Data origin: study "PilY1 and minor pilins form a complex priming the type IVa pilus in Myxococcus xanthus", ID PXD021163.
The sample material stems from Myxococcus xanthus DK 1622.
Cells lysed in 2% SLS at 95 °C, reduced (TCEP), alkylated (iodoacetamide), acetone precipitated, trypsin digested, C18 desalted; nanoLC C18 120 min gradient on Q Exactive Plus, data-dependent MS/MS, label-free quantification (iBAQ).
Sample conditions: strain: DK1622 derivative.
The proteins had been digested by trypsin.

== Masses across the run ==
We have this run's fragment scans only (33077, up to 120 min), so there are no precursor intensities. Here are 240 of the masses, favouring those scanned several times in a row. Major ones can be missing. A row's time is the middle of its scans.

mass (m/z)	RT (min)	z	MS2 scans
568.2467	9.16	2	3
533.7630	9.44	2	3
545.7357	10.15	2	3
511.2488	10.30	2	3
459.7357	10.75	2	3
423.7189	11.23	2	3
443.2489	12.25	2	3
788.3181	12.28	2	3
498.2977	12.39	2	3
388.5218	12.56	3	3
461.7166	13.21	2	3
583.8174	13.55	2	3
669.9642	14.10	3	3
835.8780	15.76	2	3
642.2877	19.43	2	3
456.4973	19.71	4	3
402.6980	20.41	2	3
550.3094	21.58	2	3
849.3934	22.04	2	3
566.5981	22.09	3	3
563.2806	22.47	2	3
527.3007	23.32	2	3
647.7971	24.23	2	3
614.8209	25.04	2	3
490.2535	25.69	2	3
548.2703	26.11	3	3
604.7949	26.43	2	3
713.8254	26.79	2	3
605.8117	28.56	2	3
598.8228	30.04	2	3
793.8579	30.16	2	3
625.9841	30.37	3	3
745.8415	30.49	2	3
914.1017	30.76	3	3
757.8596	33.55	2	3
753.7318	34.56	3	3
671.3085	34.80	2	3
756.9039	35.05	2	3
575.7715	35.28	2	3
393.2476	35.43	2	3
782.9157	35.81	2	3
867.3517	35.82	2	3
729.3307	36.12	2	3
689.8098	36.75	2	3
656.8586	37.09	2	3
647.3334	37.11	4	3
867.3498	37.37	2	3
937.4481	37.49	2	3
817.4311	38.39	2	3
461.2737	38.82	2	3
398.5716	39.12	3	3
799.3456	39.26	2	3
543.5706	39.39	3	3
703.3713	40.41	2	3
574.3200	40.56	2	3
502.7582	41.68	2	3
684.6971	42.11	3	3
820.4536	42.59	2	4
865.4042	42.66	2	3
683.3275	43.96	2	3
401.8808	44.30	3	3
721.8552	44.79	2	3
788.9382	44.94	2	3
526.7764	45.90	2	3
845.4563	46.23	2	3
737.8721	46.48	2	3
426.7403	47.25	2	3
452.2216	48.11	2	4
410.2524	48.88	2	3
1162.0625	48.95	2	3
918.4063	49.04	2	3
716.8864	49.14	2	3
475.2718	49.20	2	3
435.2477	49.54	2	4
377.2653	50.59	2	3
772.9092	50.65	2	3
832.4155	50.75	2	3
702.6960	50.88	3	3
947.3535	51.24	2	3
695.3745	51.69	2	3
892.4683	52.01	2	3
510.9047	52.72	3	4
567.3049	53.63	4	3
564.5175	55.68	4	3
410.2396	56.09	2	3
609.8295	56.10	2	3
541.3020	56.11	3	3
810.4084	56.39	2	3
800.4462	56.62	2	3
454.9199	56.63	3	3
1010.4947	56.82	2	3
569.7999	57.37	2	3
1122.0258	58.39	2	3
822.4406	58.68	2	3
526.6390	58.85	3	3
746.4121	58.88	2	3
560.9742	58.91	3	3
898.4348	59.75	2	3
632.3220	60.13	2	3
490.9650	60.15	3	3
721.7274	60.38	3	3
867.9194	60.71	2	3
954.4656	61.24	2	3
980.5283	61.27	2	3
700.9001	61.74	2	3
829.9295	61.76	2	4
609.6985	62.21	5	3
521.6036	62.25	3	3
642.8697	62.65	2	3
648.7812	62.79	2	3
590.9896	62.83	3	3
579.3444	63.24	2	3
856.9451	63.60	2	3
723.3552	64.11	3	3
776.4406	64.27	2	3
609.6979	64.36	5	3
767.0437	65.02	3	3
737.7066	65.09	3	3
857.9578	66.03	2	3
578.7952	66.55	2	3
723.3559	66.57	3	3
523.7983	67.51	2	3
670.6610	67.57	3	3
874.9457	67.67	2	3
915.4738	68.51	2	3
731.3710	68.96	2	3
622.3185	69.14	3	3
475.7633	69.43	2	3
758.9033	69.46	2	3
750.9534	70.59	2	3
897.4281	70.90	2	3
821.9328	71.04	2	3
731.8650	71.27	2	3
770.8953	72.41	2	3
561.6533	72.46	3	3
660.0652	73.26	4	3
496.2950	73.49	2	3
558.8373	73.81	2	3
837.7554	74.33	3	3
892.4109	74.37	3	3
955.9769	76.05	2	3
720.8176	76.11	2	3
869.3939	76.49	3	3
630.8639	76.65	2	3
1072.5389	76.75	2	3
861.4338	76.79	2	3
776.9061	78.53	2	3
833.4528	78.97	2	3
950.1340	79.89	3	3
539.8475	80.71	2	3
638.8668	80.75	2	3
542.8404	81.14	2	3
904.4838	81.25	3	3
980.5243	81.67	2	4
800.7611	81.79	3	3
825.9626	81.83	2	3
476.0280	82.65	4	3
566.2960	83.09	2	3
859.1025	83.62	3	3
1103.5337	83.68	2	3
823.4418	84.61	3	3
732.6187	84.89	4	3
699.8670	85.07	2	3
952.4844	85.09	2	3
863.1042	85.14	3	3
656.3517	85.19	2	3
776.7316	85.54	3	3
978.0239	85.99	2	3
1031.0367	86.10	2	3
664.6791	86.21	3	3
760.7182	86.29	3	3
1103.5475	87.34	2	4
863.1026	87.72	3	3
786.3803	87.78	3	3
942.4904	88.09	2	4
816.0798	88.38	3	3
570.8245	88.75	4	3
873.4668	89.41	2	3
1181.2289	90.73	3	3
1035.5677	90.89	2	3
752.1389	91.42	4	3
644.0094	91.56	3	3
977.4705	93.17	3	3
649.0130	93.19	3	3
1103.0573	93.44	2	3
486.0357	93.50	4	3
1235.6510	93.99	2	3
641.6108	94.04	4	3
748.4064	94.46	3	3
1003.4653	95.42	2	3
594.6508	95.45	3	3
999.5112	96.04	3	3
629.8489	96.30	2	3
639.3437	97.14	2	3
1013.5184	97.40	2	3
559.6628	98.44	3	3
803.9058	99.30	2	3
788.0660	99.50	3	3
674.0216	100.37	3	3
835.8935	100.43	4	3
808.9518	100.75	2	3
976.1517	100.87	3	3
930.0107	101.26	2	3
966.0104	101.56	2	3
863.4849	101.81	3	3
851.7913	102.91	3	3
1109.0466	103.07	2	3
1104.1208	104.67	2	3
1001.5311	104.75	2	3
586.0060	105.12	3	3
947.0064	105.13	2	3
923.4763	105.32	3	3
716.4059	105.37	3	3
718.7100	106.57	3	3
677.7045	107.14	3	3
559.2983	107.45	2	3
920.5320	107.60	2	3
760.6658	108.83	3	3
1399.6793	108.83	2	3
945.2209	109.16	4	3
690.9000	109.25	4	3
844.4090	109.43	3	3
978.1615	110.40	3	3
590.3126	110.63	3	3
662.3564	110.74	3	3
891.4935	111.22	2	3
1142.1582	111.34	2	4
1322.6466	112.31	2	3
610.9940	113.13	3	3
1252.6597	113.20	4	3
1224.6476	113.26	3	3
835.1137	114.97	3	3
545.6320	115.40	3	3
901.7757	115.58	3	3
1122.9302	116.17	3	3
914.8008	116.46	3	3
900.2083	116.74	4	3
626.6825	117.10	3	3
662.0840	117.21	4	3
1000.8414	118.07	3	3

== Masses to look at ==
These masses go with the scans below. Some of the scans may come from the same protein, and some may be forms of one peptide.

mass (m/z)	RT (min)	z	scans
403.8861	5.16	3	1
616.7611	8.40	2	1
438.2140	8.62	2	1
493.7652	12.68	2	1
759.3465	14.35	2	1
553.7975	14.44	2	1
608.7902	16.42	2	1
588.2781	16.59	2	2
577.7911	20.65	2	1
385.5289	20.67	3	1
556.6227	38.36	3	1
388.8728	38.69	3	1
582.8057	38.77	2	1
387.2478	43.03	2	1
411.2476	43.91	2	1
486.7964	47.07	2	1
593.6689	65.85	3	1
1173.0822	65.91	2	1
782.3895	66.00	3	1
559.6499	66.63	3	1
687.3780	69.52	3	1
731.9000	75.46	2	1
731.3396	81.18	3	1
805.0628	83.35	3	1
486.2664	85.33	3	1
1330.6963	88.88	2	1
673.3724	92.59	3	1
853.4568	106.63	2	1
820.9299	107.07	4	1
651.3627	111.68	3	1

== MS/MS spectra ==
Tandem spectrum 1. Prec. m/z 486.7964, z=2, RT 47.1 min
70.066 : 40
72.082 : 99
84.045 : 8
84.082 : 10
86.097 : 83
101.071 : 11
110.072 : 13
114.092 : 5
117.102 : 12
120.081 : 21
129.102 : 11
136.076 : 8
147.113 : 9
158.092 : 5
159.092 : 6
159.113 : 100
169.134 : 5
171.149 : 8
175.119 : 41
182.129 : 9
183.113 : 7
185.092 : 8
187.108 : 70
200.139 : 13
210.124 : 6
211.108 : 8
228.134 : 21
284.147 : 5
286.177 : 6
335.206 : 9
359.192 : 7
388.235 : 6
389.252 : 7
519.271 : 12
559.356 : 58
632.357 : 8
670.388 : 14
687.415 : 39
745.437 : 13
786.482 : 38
Assigned peaks: 159.113 is a2, 72.082 is imm. V, 86.097 is imm. L/I, 187.108 is b2, 559.356 is y5, 175.119 is y1, 687.415 is y6, 786.482 is y7, 228.134 is int(VQ), 670.388 is y6-NH3, 200.139 is int(VQ-CO), 101.071 is imm. Q, 335.206 is y6-H2O++, 84.045 is imm. Q-NH3, 389.252 is y3, 286.177 is b3, 158.092 is y1-NH3
Likeliest peptide: SVVQGLTLR [0.99]
From: SPFH/band 7 domain protein (MXAN_6542, Q1CY59)

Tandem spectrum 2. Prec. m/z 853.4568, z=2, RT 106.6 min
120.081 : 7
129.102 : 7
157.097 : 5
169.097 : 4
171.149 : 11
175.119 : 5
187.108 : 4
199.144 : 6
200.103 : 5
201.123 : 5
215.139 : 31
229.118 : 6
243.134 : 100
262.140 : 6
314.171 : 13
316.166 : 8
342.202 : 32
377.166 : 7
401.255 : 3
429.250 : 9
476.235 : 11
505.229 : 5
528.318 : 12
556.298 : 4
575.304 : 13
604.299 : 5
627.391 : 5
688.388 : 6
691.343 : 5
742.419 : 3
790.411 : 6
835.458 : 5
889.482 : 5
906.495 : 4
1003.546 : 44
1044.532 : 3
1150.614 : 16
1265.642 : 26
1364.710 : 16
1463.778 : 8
Assigned peaks: 243.134 is b2, 1003.546 is y9, 342.202 is b3, 215.139 is a2, 1265.642 is y11, 1150.614 is y10, 1364.710 is y12, 314.171 is int(VVD), 575.304 is y5, 528.318 is int(PAFIV), 476.235 is y4, 171.149 is int(VV-CO), 429.250 is int(PAFI), 1463.778 is y13, 316.166 is int(FPA), 377.166 is y3, 129.102 is y1-H2O, 120.081 is imm. F, 229.118 is int(EV), 262.140 is y2, 199.144 is int(VV), 688.388 is y6, 627.391 is int(PAFIVV), 835.458 is y7, 201.123 is int(EV-CO), 169.097 is int(PA), 906.495 is y8, 556.298 is b5
Likeliest peptide: IEVVDFPAFIVVDDK [0.99]
From: Fumarate hydratase class I (fumB, Q1D7K8)

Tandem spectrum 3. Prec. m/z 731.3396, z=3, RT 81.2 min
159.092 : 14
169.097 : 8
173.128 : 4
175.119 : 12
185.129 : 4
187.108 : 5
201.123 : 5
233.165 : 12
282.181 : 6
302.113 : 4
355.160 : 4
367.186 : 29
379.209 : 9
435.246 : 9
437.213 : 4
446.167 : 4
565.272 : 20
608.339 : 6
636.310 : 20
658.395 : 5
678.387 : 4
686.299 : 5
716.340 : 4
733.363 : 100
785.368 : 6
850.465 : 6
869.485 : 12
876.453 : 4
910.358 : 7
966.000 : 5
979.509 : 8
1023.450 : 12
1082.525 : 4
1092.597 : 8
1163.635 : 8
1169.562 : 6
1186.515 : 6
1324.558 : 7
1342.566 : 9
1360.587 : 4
Assigned peaks: 733.363 is y7, 367.186 is y7++, 636.310 is y6, 565.272 is y5, 159.092 is imm. W, 1023.450 is b9, 175.119 is y1, 1342.566 is b12-H2O, 379.209 is y3, 169.097 is int(PA), 1169.562 is y11, 1186.515 is b10, 187.108 is int(SV), 302.113 is int(DW), 437.213 is int(LADH), 716.340 is y7-NH3, 355.160 is int(PAGE), 1360.587 is b12, 185.129 is int(LA)
Likeliest peptide: GDDWLADHIYSSVPAGEFGR [0.90]
From: 2-isopropylmalate synthase (MXAN_1284, Q1DCT2)

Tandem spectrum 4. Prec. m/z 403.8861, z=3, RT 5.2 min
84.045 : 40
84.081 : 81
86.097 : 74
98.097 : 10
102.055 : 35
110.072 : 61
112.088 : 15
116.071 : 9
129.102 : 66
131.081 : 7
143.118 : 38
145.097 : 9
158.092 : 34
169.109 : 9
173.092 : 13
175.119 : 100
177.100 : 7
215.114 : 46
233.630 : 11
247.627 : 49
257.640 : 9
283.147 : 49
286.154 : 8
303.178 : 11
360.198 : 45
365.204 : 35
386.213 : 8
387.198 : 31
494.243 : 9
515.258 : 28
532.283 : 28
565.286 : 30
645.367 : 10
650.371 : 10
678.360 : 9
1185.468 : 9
Assigned peaks: 175.119 is y1, 86.097 is imm. L/I, 110.072 is imm. H, 283.147 is b5++, 247.627 is b4++, 84.045 is imm. E-H2O, 102.055 is imm. E, 365.204 is b3, 158.092 is y1-NH3, 387.198 is y4-NH3, 565.286 is b5, 532.283 is y5, 515.258 is y5-NH3, 112.088 is imm. R-NH3, 303.178 is y3, 645.367 is y6, 650.371 is a6, 257.640 is y5-H2O++, 494.243 is b4, 678.360 is b6, 386.213 is y4-H2O, 286.154 is y3-NH3
Likeliest peptide: RAHEALQTGAR [0.99]
From: Glycosyl hydrolase, family 13 (MXAN_3694, Q1D642)

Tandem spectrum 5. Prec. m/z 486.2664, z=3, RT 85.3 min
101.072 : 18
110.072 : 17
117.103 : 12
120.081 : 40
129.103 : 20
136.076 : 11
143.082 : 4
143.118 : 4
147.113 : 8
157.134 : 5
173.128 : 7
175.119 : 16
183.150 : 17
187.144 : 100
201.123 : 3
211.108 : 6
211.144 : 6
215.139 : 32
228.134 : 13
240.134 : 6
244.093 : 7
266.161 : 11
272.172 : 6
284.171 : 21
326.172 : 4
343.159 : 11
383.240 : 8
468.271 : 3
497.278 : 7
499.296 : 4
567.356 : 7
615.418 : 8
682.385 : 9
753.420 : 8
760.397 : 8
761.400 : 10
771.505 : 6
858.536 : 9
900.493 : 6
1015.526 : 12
Assigned peaks: 187.144 is a2, 120.081 is imm. F, 215.139 is b2, 284.171 is y2, 129.103 is y1-H2O, 101.072 is imm. Q, 110.072 is imm. H, 228.134 is int(VQ), 1015.526 is y9, 266.161 is y2-H2O, 343.159 is int(VQD), 682.385 is y6, 383.240 is y3, 753.420 is y7, 147.113 is y1, 567.356 is y5, 244.093 is int(QD), 900.493 is y8
Likeliest peptide: TLVQDFADALVHK [0.99]
From: DNA polymerase III subunit gamma/tau (dnaX, Q1DAZ7)

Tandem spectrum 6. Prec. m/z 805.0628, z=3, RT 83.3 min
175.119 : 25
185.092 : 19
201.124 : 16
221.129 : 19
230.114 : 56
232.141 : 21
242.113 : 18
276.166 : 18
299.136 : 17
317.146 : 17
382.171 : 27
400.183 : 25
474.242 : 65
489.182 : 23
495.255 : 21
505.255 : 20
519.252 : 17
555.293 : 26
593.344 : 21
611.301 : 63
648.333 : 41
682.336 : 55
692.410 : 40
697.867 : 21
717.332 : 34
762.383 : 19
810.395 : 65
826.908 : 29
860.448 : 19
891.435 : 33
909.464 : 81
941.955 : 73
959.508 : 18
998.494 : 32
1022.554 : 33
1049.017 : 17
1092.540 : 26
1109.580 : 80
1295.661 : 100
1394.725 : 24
Assigned peaks: 1295.661 is y12, 909.464 is y9, 1109.580 is y11, 941.955 is y17++, 810.395 is y8, 474.242 is y5, 611.301 is y6, 230.114 is b3, 682.336 is y7, 648.333 is y12++, 1022.554 is y10, 891.435 is y16++, 998.494 is y18++, 826.908 is y15++, 1092.540 is y20++, 555.293 is y11++, 400.183 is b5-H2O, 175.119 is y1, 1394.725 is y13, 489.182 is int(TEEE), 697.867 is y13++, 232.141 is y2, 762.383 is y14++, 317.146 is b4, 299.136 is b4-H2O, 1049.017 is y19++, 201.124 is int(SI)
Likeliest peptide: SAASTLTEEEVWSIVQAHGGQGR [0.99]
From: 2-isopropylmalate synthase (MXAN_1284, Q1DCT2)

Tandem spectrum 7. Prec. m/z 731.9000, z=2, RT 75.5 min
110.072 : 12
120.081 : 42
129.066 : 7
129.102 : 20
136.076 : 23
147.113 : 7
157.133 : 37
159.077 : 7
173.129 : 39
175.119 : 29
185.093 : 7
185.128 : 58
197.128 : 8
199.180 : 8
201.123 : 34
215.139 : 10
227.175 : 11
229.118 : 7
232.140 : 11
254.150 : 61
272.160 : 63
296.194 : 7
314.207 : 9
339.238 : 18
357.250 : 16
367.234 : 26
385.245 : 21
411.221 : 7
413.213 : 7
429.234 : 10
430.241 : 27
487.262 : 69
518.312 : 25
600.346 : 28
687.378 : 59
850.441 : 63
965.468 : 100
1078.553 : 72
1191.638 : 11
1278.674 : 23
Assigned peaks: 965.468 is y9, 1078.553 is y10, 487.262 is y5, 850.441 is y8, 272.160 is b3, 254.150 is b3-H2O, 687.378 is y7, 185.128 is b2, 173.129 is int(SL-CO), 157.133 is a2, 201.123 is int(SL), 175.119 is y1, 600.346 is y6, 430.241 is y4, 367.234 is b4-H2O, 136.076 is imm. Y, 1278.674 is y12, 385.245 is b4, 357.250 is a4, 1191.638 is y11, 232.140 is y2, 227.175 is int(LL), 429.234 is int(SLLD), 314.207 is int(SLL), 199.180 is int(LL-CO), 229.118 is int(LD), 159.077 is int(AS), 413.213 is y4-NH3
Likeliest peptide: LASLLDYSLGPTGR [0.99]
From: SPFH/band 7 domain protein (MXAN_6542, Q1CY59)

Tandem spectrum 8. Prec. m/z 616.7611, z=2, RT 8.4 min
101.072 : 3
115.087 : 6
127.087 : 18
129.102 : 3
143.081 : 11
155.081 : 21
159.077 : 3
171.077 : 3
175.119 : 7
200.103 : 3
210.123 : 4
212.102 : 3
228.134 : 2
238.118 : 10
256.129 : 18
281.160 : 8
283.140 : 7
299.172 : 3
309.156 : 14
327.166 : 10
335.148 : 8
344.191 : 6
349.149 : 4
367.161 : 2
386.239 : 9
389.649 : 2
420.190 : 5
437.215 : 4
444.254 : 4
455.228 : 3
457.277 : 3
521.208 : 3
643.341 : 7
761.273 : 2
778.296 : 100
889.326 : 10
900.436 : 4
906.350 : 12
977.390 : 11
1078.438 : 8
Assigned peaks: 778.296 is y6, 155.081 is b2, 127.087 is a2, 256.129 is b3, 309.156 is b4-H2O, 906.350 is y7, 977.390 is y8, 889.326 is y7-NH3, 327.166 is b4, 238.118 is b3-H2O, 1078.438 is y9, 335.148 is y2, 175.119 is y1, 437.215 is b5-H2O, 200.103 is int(AQ), 299.172 is a4, 521.208 is y4, 455.228 is b5, 101.072 is imm. Q, 761.273 is y6-NH3, 228.134 is a3, 389.649 is y6++
Likeliest peptide: GPTAQPC[+57.0215]GEC[+57.0215]R [0.99]
From: DNA polymerase III subunit gamma/tau (dnaX, Q1DAZ7)

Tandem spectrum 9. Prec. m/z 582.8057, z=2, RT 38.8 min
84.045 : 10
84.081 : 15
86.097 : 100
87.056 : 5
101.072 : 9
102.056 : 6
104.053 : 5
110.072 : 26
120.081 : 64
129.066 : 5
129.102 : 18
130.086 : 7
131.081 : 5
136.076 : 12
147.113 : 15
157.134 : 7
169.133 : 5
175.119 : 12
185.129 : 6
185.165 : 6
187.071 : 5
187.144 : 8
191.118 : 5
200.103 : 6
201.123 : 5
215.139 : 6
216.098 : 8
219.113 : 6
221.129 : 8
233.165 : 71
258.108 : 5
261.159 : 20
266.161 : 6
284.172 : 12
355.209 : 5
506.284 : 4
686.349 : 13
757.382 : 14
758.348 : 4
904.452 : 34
Assigned peaks: 86.097 is imm. L/I, 233.165 is a2, 120.081 is imm. F, 904.452 is y8, 110.072 is imm. H, 261.159 is b2, 129.102 is y1-H2O, 84.081 is imm. K-NH3, 147.113 is y1, 757.382 is y7, 686.349 is y6, 284.172 is y2, 84.045 is imm. E-H2O, 130.086 is y1-NH3, 102.056 is imm. E, 219.113 is int(FA), 266.161 is y2-H2O, 191.118 is int(FA-CO), 355.209 is y3
Likeliest peptide: FIFATTEAHK [0.99]
From: DNA polymerase III subunit gamma/tau (dnaX, Q1DAZ7)

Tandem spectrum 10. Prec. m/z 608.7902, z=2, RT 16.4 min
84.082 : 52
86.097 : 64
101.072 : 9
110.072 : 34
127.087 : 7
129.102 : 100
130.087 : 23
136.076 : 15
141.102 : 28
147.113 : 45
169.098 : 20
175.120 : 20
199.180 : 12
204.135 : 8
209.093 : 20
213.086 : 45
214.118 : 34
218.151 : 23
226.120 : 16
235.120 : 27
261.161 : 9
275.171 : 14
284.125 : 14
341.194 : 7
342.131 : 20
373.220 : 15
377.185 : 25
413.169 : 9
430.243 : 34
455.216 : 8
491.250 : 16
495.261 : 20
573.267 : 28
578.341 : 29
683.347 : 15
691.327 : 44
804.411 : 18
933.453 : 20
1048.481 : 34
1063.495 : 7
Assigned peaks: 129.102 is y1-H2O, 86.097 is imm. L/I, 84.082 is imm. K-NH3, 147.113 is y1, 691.327 is y6, 1048.481 is y9, 141.102 is a2, 573.267 is y10++, 130.087 is y1-NH3, 169.098 is b2, 933.453 is y8, 342.131 is int(PDE), 804.411 is y7, 491.250 is y4, 284.125 is b3, 275.171 is y2, 101.072 is imm. Q, 413.169 is b4, 455.216 is int(PDEL)
Likeliest peptide: APDELAESEQK [0.99]
From: DNA polymerase III subunit gamma/tau (dnaX, Q1DAZ7)

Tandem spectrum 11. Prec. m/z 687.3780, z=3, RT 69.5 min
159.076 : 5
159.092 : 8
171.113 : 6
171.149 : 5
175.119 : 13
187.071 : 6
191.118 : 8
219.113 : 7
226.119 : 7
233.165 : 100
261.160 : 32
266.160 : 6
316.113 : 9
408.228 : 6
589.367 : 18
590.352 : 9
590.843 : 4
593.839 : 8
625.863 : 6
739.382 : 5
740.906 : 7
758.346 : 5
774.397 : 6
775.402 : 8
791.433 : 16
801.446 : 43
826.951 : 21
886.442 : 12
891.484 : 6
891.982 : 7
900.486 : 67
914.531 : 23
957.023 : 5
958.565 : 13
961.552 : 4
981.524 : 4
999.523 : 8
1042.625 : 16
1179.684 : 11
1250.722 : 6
Compared with scan 9, the neutral mass is about 895.52 Da heavier. Recurring here: that scan's b2. Moved by the same mass: that scan's y1 to 1042.625 (y9 here), y2 to 1179.684 (y10 here), y3 to 1250.722 (y11 here).
Assigned peaks: 233.165 is a2, 900.486 is y16++, 801.446 is y7, 261.160 is b2, 914.531 is y8, 826.951 is y15++, 589.367 is y5, 1042.625 is y9, 791.433 is y14++, 175.119 is y1, 1179.684 is y10, 191.118 is int(FA-CO), 740.906 is y13++, 891.982 is b16-NH3++ 13C, 219.113 is int(FA), 408.228 is b3, 1250.722 is y11, 266.160 is int(HK), 625.863 is y11++, 891.484 is b16-NH3++, 957.023 is y17++
Likeliest peptide: FIFATTEAHKLPDTILSR [0.99]
From: DNA polymerase III subunit gamma/tau (dnaX, Q1DAZ7)

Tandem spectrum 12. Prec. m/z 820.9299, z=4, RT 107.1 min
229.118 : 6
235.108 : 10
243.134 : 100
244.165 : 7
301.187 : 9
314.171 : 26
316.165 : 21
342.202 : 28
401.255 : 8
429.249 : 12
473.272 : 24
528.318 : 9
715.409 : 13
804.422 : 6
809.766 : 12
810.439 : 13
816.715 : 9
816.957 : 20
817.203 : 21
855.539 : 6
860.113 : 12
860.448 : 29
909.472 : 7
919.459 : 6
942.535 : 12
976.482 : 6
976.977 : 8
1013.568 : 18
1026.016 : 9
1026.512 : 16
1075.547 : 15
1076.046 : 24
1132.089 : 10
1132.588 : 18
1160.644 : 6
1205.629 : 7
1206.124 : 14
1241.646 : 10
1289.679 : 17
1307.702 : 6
Assigned peaks: 243.134 is b2, 860.448 is y24+++ 13C, 342.202 is b3, 314.171 is int(VVD), 473.272 is y5, 1076.046 is y20++ 13C, 316.165 is int(FPA), 1132.588 is y21++ 13C, 1013.568 is y10, 1289.679 is y24++, 1026.512 is y19++ 13C, 1075.547 is y20++, 1206.124 is y22++ 13C, 715.409 is y7, 429.249 is int(PAFI), 860.113 is y24+++, 942.535 is y9, 1132.089 is y21++, 1026.016 is y19++, 528.318 is int(PAFIV), 301.187 is y6++, 976.977 is y18++ 13C, 1205.629 is y22++, 976.482 is y18++, 1160.644 is y11, 1307.702 is y12, 229.118 is int(EV)
Likeliest peptide: IEVVDFPAFIVVDDKGNDFFANINKPSAAK [0.99]
From: Fumarate hydratase class I (fumB, Q1D7K8)

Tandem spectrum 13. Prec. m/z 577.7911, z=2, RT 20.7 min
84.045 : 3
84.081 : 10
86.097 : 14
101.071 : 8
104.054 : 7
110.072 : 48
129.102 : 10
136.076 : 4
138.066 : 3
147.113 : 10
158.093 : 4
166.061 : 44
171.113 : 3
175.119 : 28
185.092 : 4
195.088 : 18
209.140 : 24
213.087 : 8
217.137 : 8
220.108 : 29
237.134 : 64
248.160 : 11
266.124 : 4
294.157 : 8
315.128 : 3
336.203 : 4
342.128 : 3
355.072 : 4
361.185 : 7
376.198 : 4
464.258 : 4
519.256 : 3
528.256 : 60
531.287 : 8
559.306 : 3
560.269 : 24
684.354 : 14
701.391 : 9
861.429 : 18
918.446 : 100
Assigned peaks: 918.446 is y9, 237.134 is b2, 528.256 is y10++, 110.072 is imm. H, 175.119 is y1, 209.140 is a2, 861.429 is y8, 195.088 is int(HG), 86.097 is imm. L/I, 701.391 is y7, 294.157 is b3, 531.287 is y5, 361.185 is y3, 158.093 is y1-NH3, 519.256 is y10-H2O++, 171.113 is int(GL), 84.045 is imm. E-H2O
Likeliest peptide: VHGC[+57.0215]GLGIGER [0.99]
From: 2-isopropylmalate synthase (MXAN_1284, Q1DCT2)

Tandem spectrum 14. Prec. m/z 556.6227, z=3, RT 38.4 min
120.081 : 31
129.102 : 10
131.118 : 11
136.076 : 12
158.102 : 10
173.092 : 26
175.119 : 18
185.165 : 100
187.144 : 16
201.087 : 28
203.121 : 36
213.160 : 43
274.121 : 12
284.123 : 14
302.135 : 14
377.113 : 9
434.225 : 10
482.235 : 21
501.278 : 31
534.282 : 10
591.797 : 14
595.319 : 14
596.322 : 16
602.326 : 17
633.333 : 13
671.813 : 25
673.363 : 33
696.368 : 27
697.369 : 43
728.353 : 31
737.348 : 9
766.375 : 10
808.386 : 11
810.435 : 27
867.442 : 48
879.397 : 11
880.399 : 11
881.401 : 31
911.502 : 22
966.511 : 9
Assigned peaks: 185.165 is a2, 867.442 is y9, 213.160 is b2, 673.363 is y7, 501.278 is y5, 728.353 is y14++, 173.092 is int(AT), 671.813 is y13++, 175.119 is y1, 602.326 is y6, 591.797 is y12++, 274.121 is int(LC[+57.0215]), 534.282 is y11++, 434.225 is y9++, 377.113 is int(C[+57.0215]DT), 966.511 is y10
Likeliest peptide: LVLC[+57.0215]DTVGHATPAGTR [0.99]
From: 2-isopropylmalate synthase (MXAN_1284, Q1DCT2)

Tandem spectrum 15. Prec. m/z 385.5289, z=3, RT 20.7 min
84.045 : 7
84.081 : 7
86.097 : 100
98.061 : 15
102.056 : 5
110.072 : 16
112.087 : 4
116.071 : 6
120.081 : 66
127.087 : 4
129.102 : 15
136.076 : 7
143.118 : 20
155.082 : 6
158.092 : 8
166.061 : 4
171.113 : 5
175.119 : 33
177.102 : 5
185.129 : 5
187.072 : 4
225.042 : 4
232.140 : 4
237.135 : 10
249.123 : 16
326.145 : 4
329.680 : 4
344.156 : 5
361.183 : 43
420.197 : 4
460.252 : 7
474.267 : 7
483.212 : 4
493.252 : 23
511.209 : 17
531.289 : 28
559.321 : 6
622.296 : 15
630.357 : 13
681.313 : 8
The same neutral mass as scan 13, in a different charge state and at about the same time. Recurring here: scan 13's b2, y1, y3 and y5.
Assigned peaks: 86.097 is imm. L/I, 361.183 is y3, 175.119 is y1, 531.289 is y5, 143.118 is int(GL-CO), 511.209 is b5, 110.072 is imm. H, 237.135 is b2, 158.092 is y1-NH3, 681.313 is b7, 84.045 is imm. E-H2O, 474.267 is y4, 171.113 is int(GL), 102.056 is imm. E, 344.156 is y3-NH3, 112.087 is imm. R-NH3, 187.072 is int(GE), 483.212 is a5
Likeliest peptide: VHGC[+57.0215]GLGIGER [0.99]
From: 2-isopropylmalate synthase (MXAN_1284, Q1DCT2)

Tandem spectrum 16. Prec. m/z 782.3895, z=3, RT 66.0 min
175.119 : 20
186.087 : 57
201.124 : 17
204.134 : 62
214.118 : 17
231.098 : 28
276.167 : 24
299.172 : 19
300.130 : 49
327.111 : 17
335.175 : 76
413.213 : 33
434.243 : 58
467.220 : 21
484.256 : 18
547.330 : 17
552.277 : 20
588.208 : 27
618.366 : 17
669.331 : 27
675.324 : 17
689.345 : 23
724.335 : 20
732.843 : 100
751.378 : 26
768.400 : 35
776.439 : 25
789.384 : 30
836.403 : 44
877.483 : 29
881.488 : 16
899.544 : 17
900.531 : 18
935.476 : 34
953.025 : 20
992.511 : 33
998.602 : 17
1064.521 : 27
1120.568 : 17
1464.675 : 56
Assigned peaks: 732.843 is y14++, 335.175 is y3, 204.134 is y2, 434.243 is y4, 186.087 is b2, 1464.675 is y14, 300.130 is b3, 768.400 is b9, 992.511 is y10, 413.213 is b4, 789.384 is y15++, 877.483 is y9, 669.331 is b8, 588.208 is int(PSC[+57.0215]QD), 751.378 is b9-NH3, 776.439 is y8, 467.220 is b5-NH3, 724.335 is y14-NH3++, 552.277 is y11-NH3++, 299.172 is int(ANI), 484.256 is b5, 618.366 is y6, 547.330 is y5, 214.118 is int(GGV), 1120.568 is y11, 675.324 is y13-H2O++, 881.488 is b10
Likeliest peptide: NANIAAGGVLPSC[+57.0215]QDTGTAIVMGK [0.99]
From: Fumarate hydratase class I (fumB, Q1D7K8)

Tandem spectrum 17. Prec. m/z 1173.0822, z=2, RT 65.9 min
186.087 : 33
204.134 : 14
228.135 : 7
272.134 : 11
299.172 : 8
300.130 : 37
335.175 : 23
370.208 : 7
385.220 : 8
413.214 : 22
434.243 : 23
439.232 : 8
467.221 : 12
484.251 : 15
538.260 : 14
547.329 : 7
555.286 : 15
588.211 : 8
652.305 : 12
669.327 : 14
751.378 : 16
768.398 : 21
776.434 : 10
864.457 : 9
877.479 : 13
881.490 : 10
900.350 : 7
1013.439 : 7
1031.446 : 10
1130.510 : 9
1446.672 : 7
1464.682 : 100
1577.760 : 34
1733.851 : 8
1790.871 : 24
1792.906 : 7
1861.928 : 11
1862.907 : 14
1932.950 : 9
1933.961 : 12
The same neutral mass as scan 16, in a different charge state and at about the same time. The peaks in common include scan 16's b10, y2, y3, y4, y5, y8, y9 and y14.
Assigned peaks: 1464.682 is y14, 300.130 is b3, 1577.760 is y15, 186.087 is b2, 1790.871 is y18, 434.243 is y4, 335.175 is y3, 413.214 is b4, 768.398 is b9, 751.378 is b9-NH3, 484.251 is b5, 555.286 is b6, 538.260 is b6-NH3, 204.134 is y2, 669.327 is b8, 877.479 is y9, 467.221 is b5-NH3, 1933.961 is y20 13C, 652.305 is b8-NH3, 1861.928 is y19, 272.134 is a3, 776.434 is y8, 881.490 is b10, 864.457 is b10-NH3, 1932.950 is y20, 1733.851 is y17, 588.211 is int(PSC[+57.0215]QD), 299.172 is int(ANI), 385.220 is a4, 1446.672 is y14-H2O, 370.208 is int(ANIA), 228.135 is int(NI), 547.329 is y5
Likeliest peptide: NANIAAGGVLPSC[+57.0215]QDTGTAIVMGK [0.99]
From: Fumarate hydratase class I (fumB, Q1D7K8)

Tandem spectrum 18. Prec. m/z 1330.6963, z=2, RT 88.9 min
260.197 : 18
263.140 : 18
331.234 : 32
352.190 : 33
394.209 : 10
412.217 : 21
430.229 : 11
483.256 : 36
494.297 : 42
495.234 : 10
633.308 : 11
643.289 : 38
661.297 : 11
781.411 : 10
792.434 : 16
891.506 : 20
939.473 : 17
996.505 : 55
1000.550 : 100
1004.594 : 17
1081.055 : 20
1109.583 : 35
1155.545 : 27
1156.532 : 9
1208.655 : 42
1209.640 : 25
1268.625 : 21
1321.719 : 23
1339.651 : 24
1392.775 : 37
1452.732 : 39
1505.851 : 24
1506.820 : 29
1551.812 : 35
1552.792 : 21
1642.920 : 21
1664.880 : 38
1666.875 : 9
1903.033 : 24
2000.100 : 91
Assigned peaks: 1000.550 is y19++, 2000.100 is y19, 996.505 is y10, 1208.655 is y12, 494.297 is y4, 1452.732 is b14, 643.289 is b7-H2O, 1664.880 is b16, 1392.775 is y14, 483.256 is b6-H2O, 1551.812 is b15, 1109.583 is y11, 331.234 is y3, 1903.033 is y18, 1339.651 is b13, 1505.851 is y15, 1321.719 is y13, 1268.625 is b12, 1642.920 is y16, 412.217 is b5-H2O, 260.197 is y2, 939.473 is y9, 661.297 is b7, 633.308 is a7, 430.229 is b5, 781.411 is y7, 495.234 is int(PPYH)
Likeliest peptide: SLGTAAC[+57.0215]PPYHLAIVIGGTSAEYALK [0.99]
From: Fumarate hydratase class I (fumB, Q1D7K8)

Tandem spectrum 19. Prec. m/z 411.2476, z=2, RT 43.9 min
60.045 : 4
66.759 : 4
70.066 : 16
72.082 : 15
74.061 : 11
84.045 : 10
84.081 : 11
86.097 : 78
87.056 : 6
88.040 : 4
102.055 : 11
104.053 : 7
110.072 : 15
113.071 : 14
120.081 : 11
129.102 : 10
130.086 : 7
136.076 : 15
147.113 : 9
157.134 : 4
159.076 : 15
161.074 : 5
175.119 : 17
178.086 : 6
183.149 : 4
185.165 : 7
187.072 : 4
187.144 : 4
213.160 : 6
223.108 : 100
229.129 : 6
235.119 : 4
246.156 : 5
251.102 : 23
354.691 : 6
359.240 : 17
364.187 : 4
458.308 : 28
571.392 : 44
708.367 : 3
Assigned peaks: 223.108 is a2, 86.097 is imm. L/I, 571.392 is y5, 458.308 is y4, 251.102 is b2, 175.119 is y1, 359.240 is y3, 136.076 is imm. Y, 72.082 is imm. V, 185.165 is int(LV-CO), 213.160 is int(LV), 229.129 is y2-NH3, 246.156 is y2, 364.187 is b3, 60.045 is a1
Likeliest peptide: SYLVLAR [0.99]
From: DNA polymerase III subunit gamma/tau (dnaX, Q1DAZ7)

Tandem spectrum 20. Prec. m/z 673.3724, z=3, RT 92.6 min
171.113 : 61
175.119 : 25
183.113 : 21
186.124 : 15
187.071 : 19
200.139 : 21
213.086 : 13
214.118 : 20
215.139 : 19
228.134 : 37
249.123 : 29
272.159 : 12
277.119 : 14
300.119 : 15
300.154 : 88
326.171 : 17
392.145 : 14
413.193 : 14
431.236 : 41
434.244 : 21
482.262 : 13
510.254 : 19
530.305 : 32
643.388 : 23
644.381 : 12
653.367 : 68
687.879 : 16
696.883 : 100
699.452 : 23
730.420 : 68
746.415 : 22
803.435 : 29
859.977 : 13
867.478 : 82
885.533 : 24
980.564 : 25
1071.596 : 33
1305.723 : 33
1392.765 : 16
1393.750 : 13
Assigned peaks: 696.883 is y14++, 300.154 is b3, 867.478 is y9, 730.420 is y8, 653.367 is y13++, 171.113 is b2, 431.236 is y5, 228.134 is int(LN), 1305.723 is y13, 530.305 is y6, 803.435 is y16++, 980.564 is y10, 175.119 is y1, 643.388 is y7, 746.415 is y15++, 200.139 is int(LN-CO), 434.244 is y9++, 214.118 is int(NV), 510.254 is b5-NH3, 187.071 is int(GE), 326.171 is int(PDL), 1392.765 is y14, 687.879 is y14-H2O++, 186.124 is int(NV-CO), 300.119 is int(SPD), 213.086 is int(PD), 859.977 is y17++, 272.159 is a3
Likeliest peptide: IGELNVSPDLLHSLVGAAGR [0.99]
From: SPFH/band 7 domain protein (MXAN_6542, Q1CY59)
Probable second peptide in the scan: FEDAWNLLIAR, 2+, precursor 674.36. Ions: 277.119 is b2, 392.145 is b3, 699.452 is y6, 885.533 is y7, 1071.596 is y9

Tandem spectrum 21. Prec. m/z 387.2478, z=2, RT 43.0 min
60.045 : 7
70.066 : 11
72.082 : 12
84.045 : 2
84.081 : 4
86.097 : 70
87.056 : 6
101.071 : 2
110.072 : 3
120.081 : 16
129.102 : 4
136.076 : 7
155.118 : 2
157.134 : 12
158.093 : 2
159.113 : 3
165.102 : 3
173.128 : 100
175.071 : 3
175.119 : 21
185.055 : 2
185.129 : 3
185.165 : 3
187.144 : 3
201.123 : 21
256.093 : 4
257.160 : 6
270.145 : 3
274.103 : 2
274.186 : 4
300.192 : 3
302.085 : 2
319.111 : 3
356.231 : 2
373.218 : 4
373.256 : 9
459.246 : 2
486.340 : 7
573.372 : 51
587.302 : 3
Assigned peaks: 173.128 is a2, 86.097 is imm. L/I, 573.372 is y5, 201.123 is b2, 175.119 is y1, 72.082 is imm. V, 373.256 is y3, 60.045 is a1, 486.340 is y4, 257.160 is y2-NH3, 274.186 is y2, 300.192 is int(SLV), 270.145 is b3-H2O, 158.093 is y1-NH3, 356.231 is y3-NH3
Likeliest peptide: SLSLVVR [0.99]
From: DNA polymerase III subunit gamma/tau (dnaX, Q1DAZ7)

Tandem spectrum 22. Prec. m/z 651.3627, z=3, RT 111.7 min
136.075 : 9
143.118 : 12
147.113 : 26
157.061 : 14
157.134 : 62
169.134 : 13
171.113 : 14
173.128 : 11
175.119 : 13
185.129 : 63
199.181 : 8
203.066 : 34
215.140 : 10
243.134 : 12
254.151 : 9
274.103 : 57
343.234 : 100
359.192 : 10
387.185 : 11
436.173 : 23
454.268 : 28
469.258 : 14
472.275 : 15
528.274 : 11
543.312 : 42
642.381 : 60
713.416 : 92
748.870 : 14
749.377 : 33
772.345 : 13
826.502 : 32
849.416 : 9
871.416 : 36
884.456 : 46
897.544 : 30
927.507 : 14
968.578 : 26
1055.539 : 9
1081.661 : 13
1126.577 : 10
Assigned peaks: 343.234 is y3, 713.416 is y7, 185.129 is int(AI), 157.134 is int(AI-CO), 642.381 is y6, 274.103 is b3, 543.312 is y5, 871.416 is b8, 203.066 is b2, 826.502 is y8, 897.544 is y9, 454.268 is y4-H2O, 147.113 is y1, 968.578 is y10, 472.275 is y4, 171.113 is int(AV), 1081.661 is y11, 772.345 is b7, 143.118 is int(AV-CO), 243.134 is int(IE), 387.185 is b4, 359.192 is a4, 1126.577 is b11, 215.140 is int(IE-CO), 1055.539 is b10
Likeliest peptide: SDAIEQQVLAALAVAEPVK [0.99]
From: SPFH/band 7 domain protein (MXAN_6542, Q1CY59)

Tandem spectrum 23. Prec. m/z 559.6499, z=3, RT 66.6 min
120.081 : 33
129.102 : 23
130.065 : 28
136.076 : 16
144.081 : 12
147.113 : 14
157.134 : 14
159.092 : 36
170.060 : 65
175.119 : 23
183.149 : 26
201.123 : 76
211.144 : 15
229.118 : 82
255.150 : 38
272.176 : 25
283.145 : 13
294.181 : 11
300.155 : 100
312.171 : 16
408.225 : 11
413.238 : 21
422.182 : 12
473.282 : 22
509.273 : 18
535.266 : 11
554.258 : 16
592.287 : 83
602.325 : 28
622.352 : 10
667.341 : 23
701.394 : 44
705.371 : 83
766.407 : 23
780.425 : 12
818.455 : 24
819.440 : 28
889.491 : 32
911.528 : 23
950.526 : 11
Assigned peaks: 701.394 is y6, 602.325 is y5, 667.341 is b6, 911.528 is y8, 766.407 is b7, 175.119 is y1, 473.282 is y4, 554.258 is b5
Likeliest peptide: TLHSDIVPIVEAVQR [0.99]
From: 2-isopropylmalate synthase (MXAN_1284, Q1DCT2)

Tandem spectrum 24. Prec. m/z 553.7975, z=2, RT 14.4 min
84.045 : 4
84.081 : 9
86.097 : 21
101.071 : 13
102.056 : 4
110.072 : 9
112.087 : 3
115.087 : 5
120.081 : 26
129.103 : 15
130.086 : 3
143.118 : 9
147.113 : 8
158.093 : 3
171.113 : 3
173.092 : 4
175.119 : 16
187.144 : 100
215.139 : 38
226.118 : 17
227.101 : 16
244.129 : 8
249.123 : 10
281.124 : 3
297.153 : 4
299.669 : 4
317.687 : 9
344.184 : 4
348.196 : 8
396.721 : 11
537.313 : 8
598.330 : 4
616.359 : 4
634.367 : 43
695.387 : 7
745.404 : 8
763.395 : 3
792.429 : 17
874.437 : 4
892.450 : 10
Assigned peaks: 187.144 is a2, 634.367 is y6, 215.139 is b2, 86.097 is imm. L/I, 227.101 is int(EP), 129.103 is y1-H2O, 892.450 is y8, 317.687 is y6++, 110.072 is imm. H, 84.081 is imm. K-NH3, 537.313 is y5, 745.404 is y7-H2O, 147.113 is y1, 102.056 is imm. E, 344.184 is b3, 874.437 is y8-H2O, 84.045 is imm. E-H2O, 130.086 is y1-NH3
Likeliest peptide: TLEEPPGHVK [0.99]
From: DNA polymerase III subunit gamma/tau (dnaX, Q1DAZ7)

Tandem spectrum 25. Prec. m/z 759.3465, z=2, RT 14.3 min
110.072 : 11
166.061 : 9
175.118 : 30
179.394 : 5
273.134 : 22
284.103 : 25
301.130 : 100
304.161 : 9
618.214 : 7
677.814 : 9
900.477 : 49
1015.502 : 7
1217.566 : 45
Assigned peaks: 301.130 is b2, 900.477 is y7, 1217.566 is y10, 175.118 is y1, 273.134 is a2, 110.072 is imm. H, 677.814 is y11++, 304.161 is y2, 1015.502 is y8, 618.214 is b5
Likeliest peptide: YHSDDPEKLEER [0.99]
From: SPFH/band 7 domain protein (MXAN_6542, Q1CY59)

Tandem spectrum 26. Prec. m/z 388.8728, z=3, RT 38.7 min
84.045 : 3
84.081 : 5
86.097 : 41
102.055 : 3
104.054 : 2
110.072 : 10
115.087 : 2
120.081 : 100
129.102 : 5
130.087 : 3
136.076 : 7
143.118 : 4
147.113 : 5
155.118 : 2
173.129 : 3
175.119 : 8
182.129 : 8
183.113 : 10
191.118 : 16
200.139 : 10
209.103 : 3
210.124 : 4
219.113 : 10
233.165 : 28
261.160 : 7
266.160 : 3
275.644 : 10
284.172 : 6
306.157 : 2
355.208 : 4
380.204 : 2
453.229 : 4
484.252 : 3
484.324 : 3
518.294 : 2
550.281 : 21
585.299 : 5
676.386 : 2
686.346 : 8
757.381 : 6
The same neutral mass as scan 9, in a different charge state and at about the same time. The peaks in common include scan 9's b2, y1, y2, y3, y6 and y7.
Assigned peaks: 120.081 is imm. F, 86.097 is imm. L/I, 233.165 is a2, 191.118 is int(FA-CO), 110.072 is imm. H, 219.113 is int(FA), 686.346 is y6, 261.160 is b2, 284.172 is y2, 757.381 is y7, 129.102 is y1-H2O, 84.081 is imm. K-NH3, 147.113 is y1, 585.299 is y5, 355.208 is y3, 209.103 is int(AH), 130.087 is y1-NH3, 484.252 is y4, 266.160 is y2-H2O, 84.045 is imm. E-H2O, 102.055 is imm. E
Likeliest peptide: FIFATTEAHK [0.99]
From: DNA polymerase III subunit gamma/tau (dnaX, Q1DAZ7)

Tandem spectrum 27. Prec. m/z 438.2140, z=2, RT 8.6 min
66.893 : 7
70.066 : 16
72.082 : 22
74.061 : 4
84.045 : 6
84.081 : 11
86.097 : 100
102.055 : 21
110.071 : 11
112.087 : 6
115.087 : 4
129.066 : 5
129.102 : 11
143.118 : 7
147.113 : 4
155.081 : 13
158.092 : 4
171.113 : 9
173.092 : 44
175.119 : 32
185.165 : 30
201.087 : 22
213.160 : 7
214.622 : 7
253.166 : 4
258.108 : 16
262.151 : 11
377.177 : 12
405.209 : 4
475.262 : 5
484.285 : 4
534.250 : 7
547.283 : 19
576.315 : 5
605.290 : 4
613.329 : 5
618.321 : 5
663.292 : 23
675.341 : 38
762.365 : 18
Assigned peaks: 86.097 is imm. L/I, 173.092 is a2, 675.341 is y7, 175.119 is y1, 201.087 is b2, 102.055 is imm. E, 547.283 is y5, 258.108 is b3, 377.177 is y3, 171.113 is int(GI), 143.118 is int(GI-CO), 84.045 is imm. E-H2O, 112.087 is imm. R-NH3, 618.321 is y6, 129.066 is int(GA), 158.092 is y1-NH3
Likeliest peptide: AEGAGISDR [0.99]
From: DNA polymerase III subunit gamma/tau (dnaX, Q1DAZ7)

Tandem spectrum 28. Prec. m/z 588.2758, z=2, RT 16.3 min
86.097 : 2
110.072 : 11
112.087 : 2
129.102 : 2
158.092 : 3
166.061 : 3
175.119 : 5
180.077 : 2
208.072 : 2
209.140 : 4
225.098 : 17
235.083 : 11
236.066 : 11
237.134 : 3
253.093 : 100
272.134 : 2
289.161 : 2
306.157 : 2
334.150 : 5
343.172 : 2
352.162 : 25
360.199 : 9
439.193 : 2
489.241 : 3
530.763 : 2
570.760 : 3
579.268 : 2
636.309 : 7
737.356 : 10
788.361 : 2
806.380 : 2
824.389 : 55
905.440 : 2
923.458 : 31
Assigned peaks: 253.093 is b2, 824.389 is y8, 923.458 is y9, 352.162 is b3, 225.098 is a2, 235.083 is b2-H2O, 110.072 is imm. H, 737.356 is y7, 360.199 is y4, 636.309 is y6, 175.119 is y1, 334.150 is b3-H2O, 209.140 is int(HV-CO), 237.134 is int(HV), 489.241 is y5, 158.092 is y1-NH3, 806.380 is y8-H2O, 530.763 is y10++, 579.268 is p-H2O++, 343.172 is y4-NH3, 272.134 is y3-NH3, 289.161 is y3, 112.087 is imm. R-NH3, 905.440 is y9-H2O, 439.193 is b4
Likeliest peptide: DHVSTFEAGGR [0.99]
From: Fumarate hydratase class I (fumB, Q1D7K8)

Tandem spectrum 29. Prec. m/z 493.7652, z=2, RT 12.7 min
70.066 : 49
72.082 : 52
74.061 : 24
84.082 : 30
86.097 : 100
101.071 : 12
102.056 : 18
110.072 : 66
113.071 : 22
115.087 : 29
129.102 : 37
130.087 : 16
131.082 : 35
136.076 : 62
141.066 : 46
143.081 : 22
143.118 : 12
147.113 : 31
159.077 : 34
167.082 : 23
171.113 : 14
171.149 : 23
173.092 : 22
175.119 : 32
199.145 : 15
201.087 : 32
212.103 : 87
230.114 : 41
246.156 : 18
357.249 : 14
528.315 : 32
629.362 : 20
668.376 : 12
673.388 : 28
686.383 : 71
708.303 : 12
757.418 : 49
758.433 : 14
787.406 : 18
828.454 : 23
Assigned peaks: 86.097 is imm. L/I, 212.103 is b3-H2O, 686.383 is y8, 70.066 is imm. P, 757.418 is y9, 141.066 is b2-H2O, 230.114 is b3, 129.102 is y1-H2O, 131.082 is a2, 159.077 is b2, 528.315 is y6, 147.113 is y1, 84.082 is imm. K-NH3, 115.087 is int(AA-CO), 74.061 is imm. T, 828.454 is y10, 143.081 is int(AA), 173.092 is int(TA), 629.362 is y7, 130.087 is y1-NH3, 357.249 is y3, 668.376 is y8-H2O
Likeliest peptide: GTAAGTGGGPLK [0.99]
From: Cell shape-determining protein MreC (mreC, Q1D909)

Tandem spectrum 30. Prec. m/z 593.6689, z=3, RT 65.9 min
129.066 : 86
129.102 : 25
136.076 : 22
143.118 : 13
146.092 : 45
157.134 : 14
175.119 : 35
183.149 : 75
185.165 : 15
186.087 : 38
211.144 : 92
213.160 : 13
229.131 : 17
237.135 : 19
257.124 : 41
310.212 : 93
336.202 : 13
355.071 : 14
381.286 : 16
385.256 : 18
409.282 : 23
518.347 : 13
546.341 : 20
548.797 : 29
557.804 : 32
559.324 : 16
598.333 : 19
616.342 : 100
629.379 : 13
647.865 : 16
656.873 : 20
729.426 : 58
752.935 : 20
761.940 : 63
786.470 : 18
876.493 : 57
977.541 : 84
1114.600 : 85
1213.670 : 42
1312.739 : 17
Assigned peaks: 616.342 is y6, 310.212 is int(PIV), 211.144 is int(PI), 129.066 is b2, 1114.600 is y10, 977.541 is y9, 183.149 is int(PI-CO), 761.940 is y14++, 729.426 is y7, 876.493 is y8, 1213.670 is y11, 257.124 is b3, 186.087 is int(GQ), 175.119 is y1, 557.804 is y10++, 548.797 is y10-H2O++, 409.282 is int(PIVV), 546.341 is int(PIVVH), 752.935 is y14-H2O++, 656.873 is y12++, 598.333 is y6-H2O, 237.135 is int(VH), 385.256 is y3, 229.131 is a3, 1312.739 is y12, 559.324 is y5, 647.865 is y12-H2O++, 185.165 is int(IV-CO), 213.160 is int(IV), 336.202 is int(VVH)
Likeliest peptide: AGQPIVVHTFIGSSPLR [0.99]
From: 2-isopropylmalate synthase (MXAN_1284, Q1DCT2)

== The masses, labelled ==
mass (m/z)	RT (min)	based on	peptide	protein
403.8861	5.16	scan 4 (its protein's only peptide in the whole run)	RAHEALQTGAR	Glycosyl hydrolase, family 13 (Q1D642) (rests on one peptide)
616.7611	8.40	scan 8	GPTAQPC[+57.0215]GEC[+57.0215]R	dnaX
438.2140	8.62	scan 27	AEGAGISDR	dnaX
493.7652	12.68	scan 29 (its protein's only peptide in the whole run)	GTAAGTGGGPLK	mreC (rests on one peptide)
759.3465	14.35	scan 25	YHSDDPEKLEER	SPFH/band 7 domain protein (Q1CY59)
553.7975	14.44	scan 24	TLEEPPGHVK	dnaX
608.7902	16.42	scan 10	APDELAESEQK	dnaX
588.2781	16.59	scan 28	DHVSTFEAGGR	fumB
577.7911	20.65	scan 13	VHGC[+57.0215]GLGIGER	2-isopropylmalate synthase (Q1DCT2)
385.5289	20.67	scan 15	VHGC[+57.0215]GLGIGER	2-isopropylmalate synthase (Q1DCT2)
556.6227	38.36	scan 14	LVLC[+57.0215]DTVGHATPAGTR	2-isopropylmalate synthase (Q1DCT2)
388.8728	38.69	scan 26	FIFATTEAHK	dnaX
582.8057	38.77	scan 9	FIFATTEAHK	dnaX
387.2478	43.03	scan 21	SLSLVVR	dnaX
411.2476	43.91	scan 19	SYLVLAR	dnaX
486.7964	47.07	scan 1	SVVQGLTLR	SPFH/band 7 domain protein (Q1CY59)
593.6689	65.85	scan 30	AGQPIVVHTFIGSSPLR	2-isopropylmalate synthase (Q1DCT2)
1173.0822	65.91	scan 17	NANIAAGGVLPSC[+57.0215]QDTGTAIVMGK	fumB
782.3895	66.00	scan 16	NANIAAGGVLPSC[+57.0215]QDTGTAIVMGK	fumB
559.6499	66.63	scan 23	TLHSDIVPIVEAVQR	2-isopropylmalate synthase (Q1DCT2)
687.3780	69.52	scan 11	FIFATTEAHKLPDTILSR	dnaX
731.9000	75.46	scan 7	LASLLDYSLGPTGR	SPFH/band 7 domain protein (Q1CY59)
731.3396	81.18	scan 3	GDDWLADHIYSSVPAGEFGR	2-isopropylmalate synthase (Q1DCT2)
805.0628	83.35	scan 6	SAASTLTEEEVWSIVQAHGGQGR	2-isopropylmalate synthase (Q1DCT2)
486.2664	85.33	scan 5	TLVQDFADALVHK	dnaX
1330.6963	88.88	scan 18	SLGTAAC[+57.0215]PPYHLAIVIGGTSAEYALK	fumB
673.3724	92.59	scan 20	IGELNVSPDLLHSLVGAAGR	SPFH/band 7 domain protein (Q1CY59)
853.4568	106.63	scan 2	IEVVDFPAFIVVDDK	fumB
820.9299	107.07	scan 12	IEVVDFPAFIVVDDKGNDFFANINKPSAAK	fumB
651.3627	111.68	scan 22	SDAIEQQVLAALAVAEPVK	SPFH/band 7 domain protein (Q1CY59)

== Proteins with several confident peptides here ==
- Scans 1, 7, 20, 22 and 25: 5 peptides of SPFH/band 7 domain protein (MXAN_6542, Q1CY59). These scans cover residues 92-117, 128-136, 142-160 and 312-331 of its 333 residues.
- Scans 2, 12, 16, 17, 18 and 28: 5 peptides of Fumarate hydratase class I (fumB, Q1D7K8). These scans cover residues 49-59, 115-138, 240-265 and 538-567 of its 569 residues.
- Scans 3, 6, 13, 14, 15, 23 and 30: 6 peptides of 2-isopropylmalate synthase (MXAN_1284, Q1DCT2). These scans cover residues 106-137, 196-211, 256-266, 337-356 and 396-418 of its 421 residues.
- Scans 5, 8, 9, 10, 11, 19, 21, 24, 26 and 27: 9 peptides of DNA polymerase III subunit gamma/tau (dnaX, Q1DAZ7). These scans cover residues 2-8, 67-77, 142-169, 193-208, 247-259 and 301-311 of its 402 residues.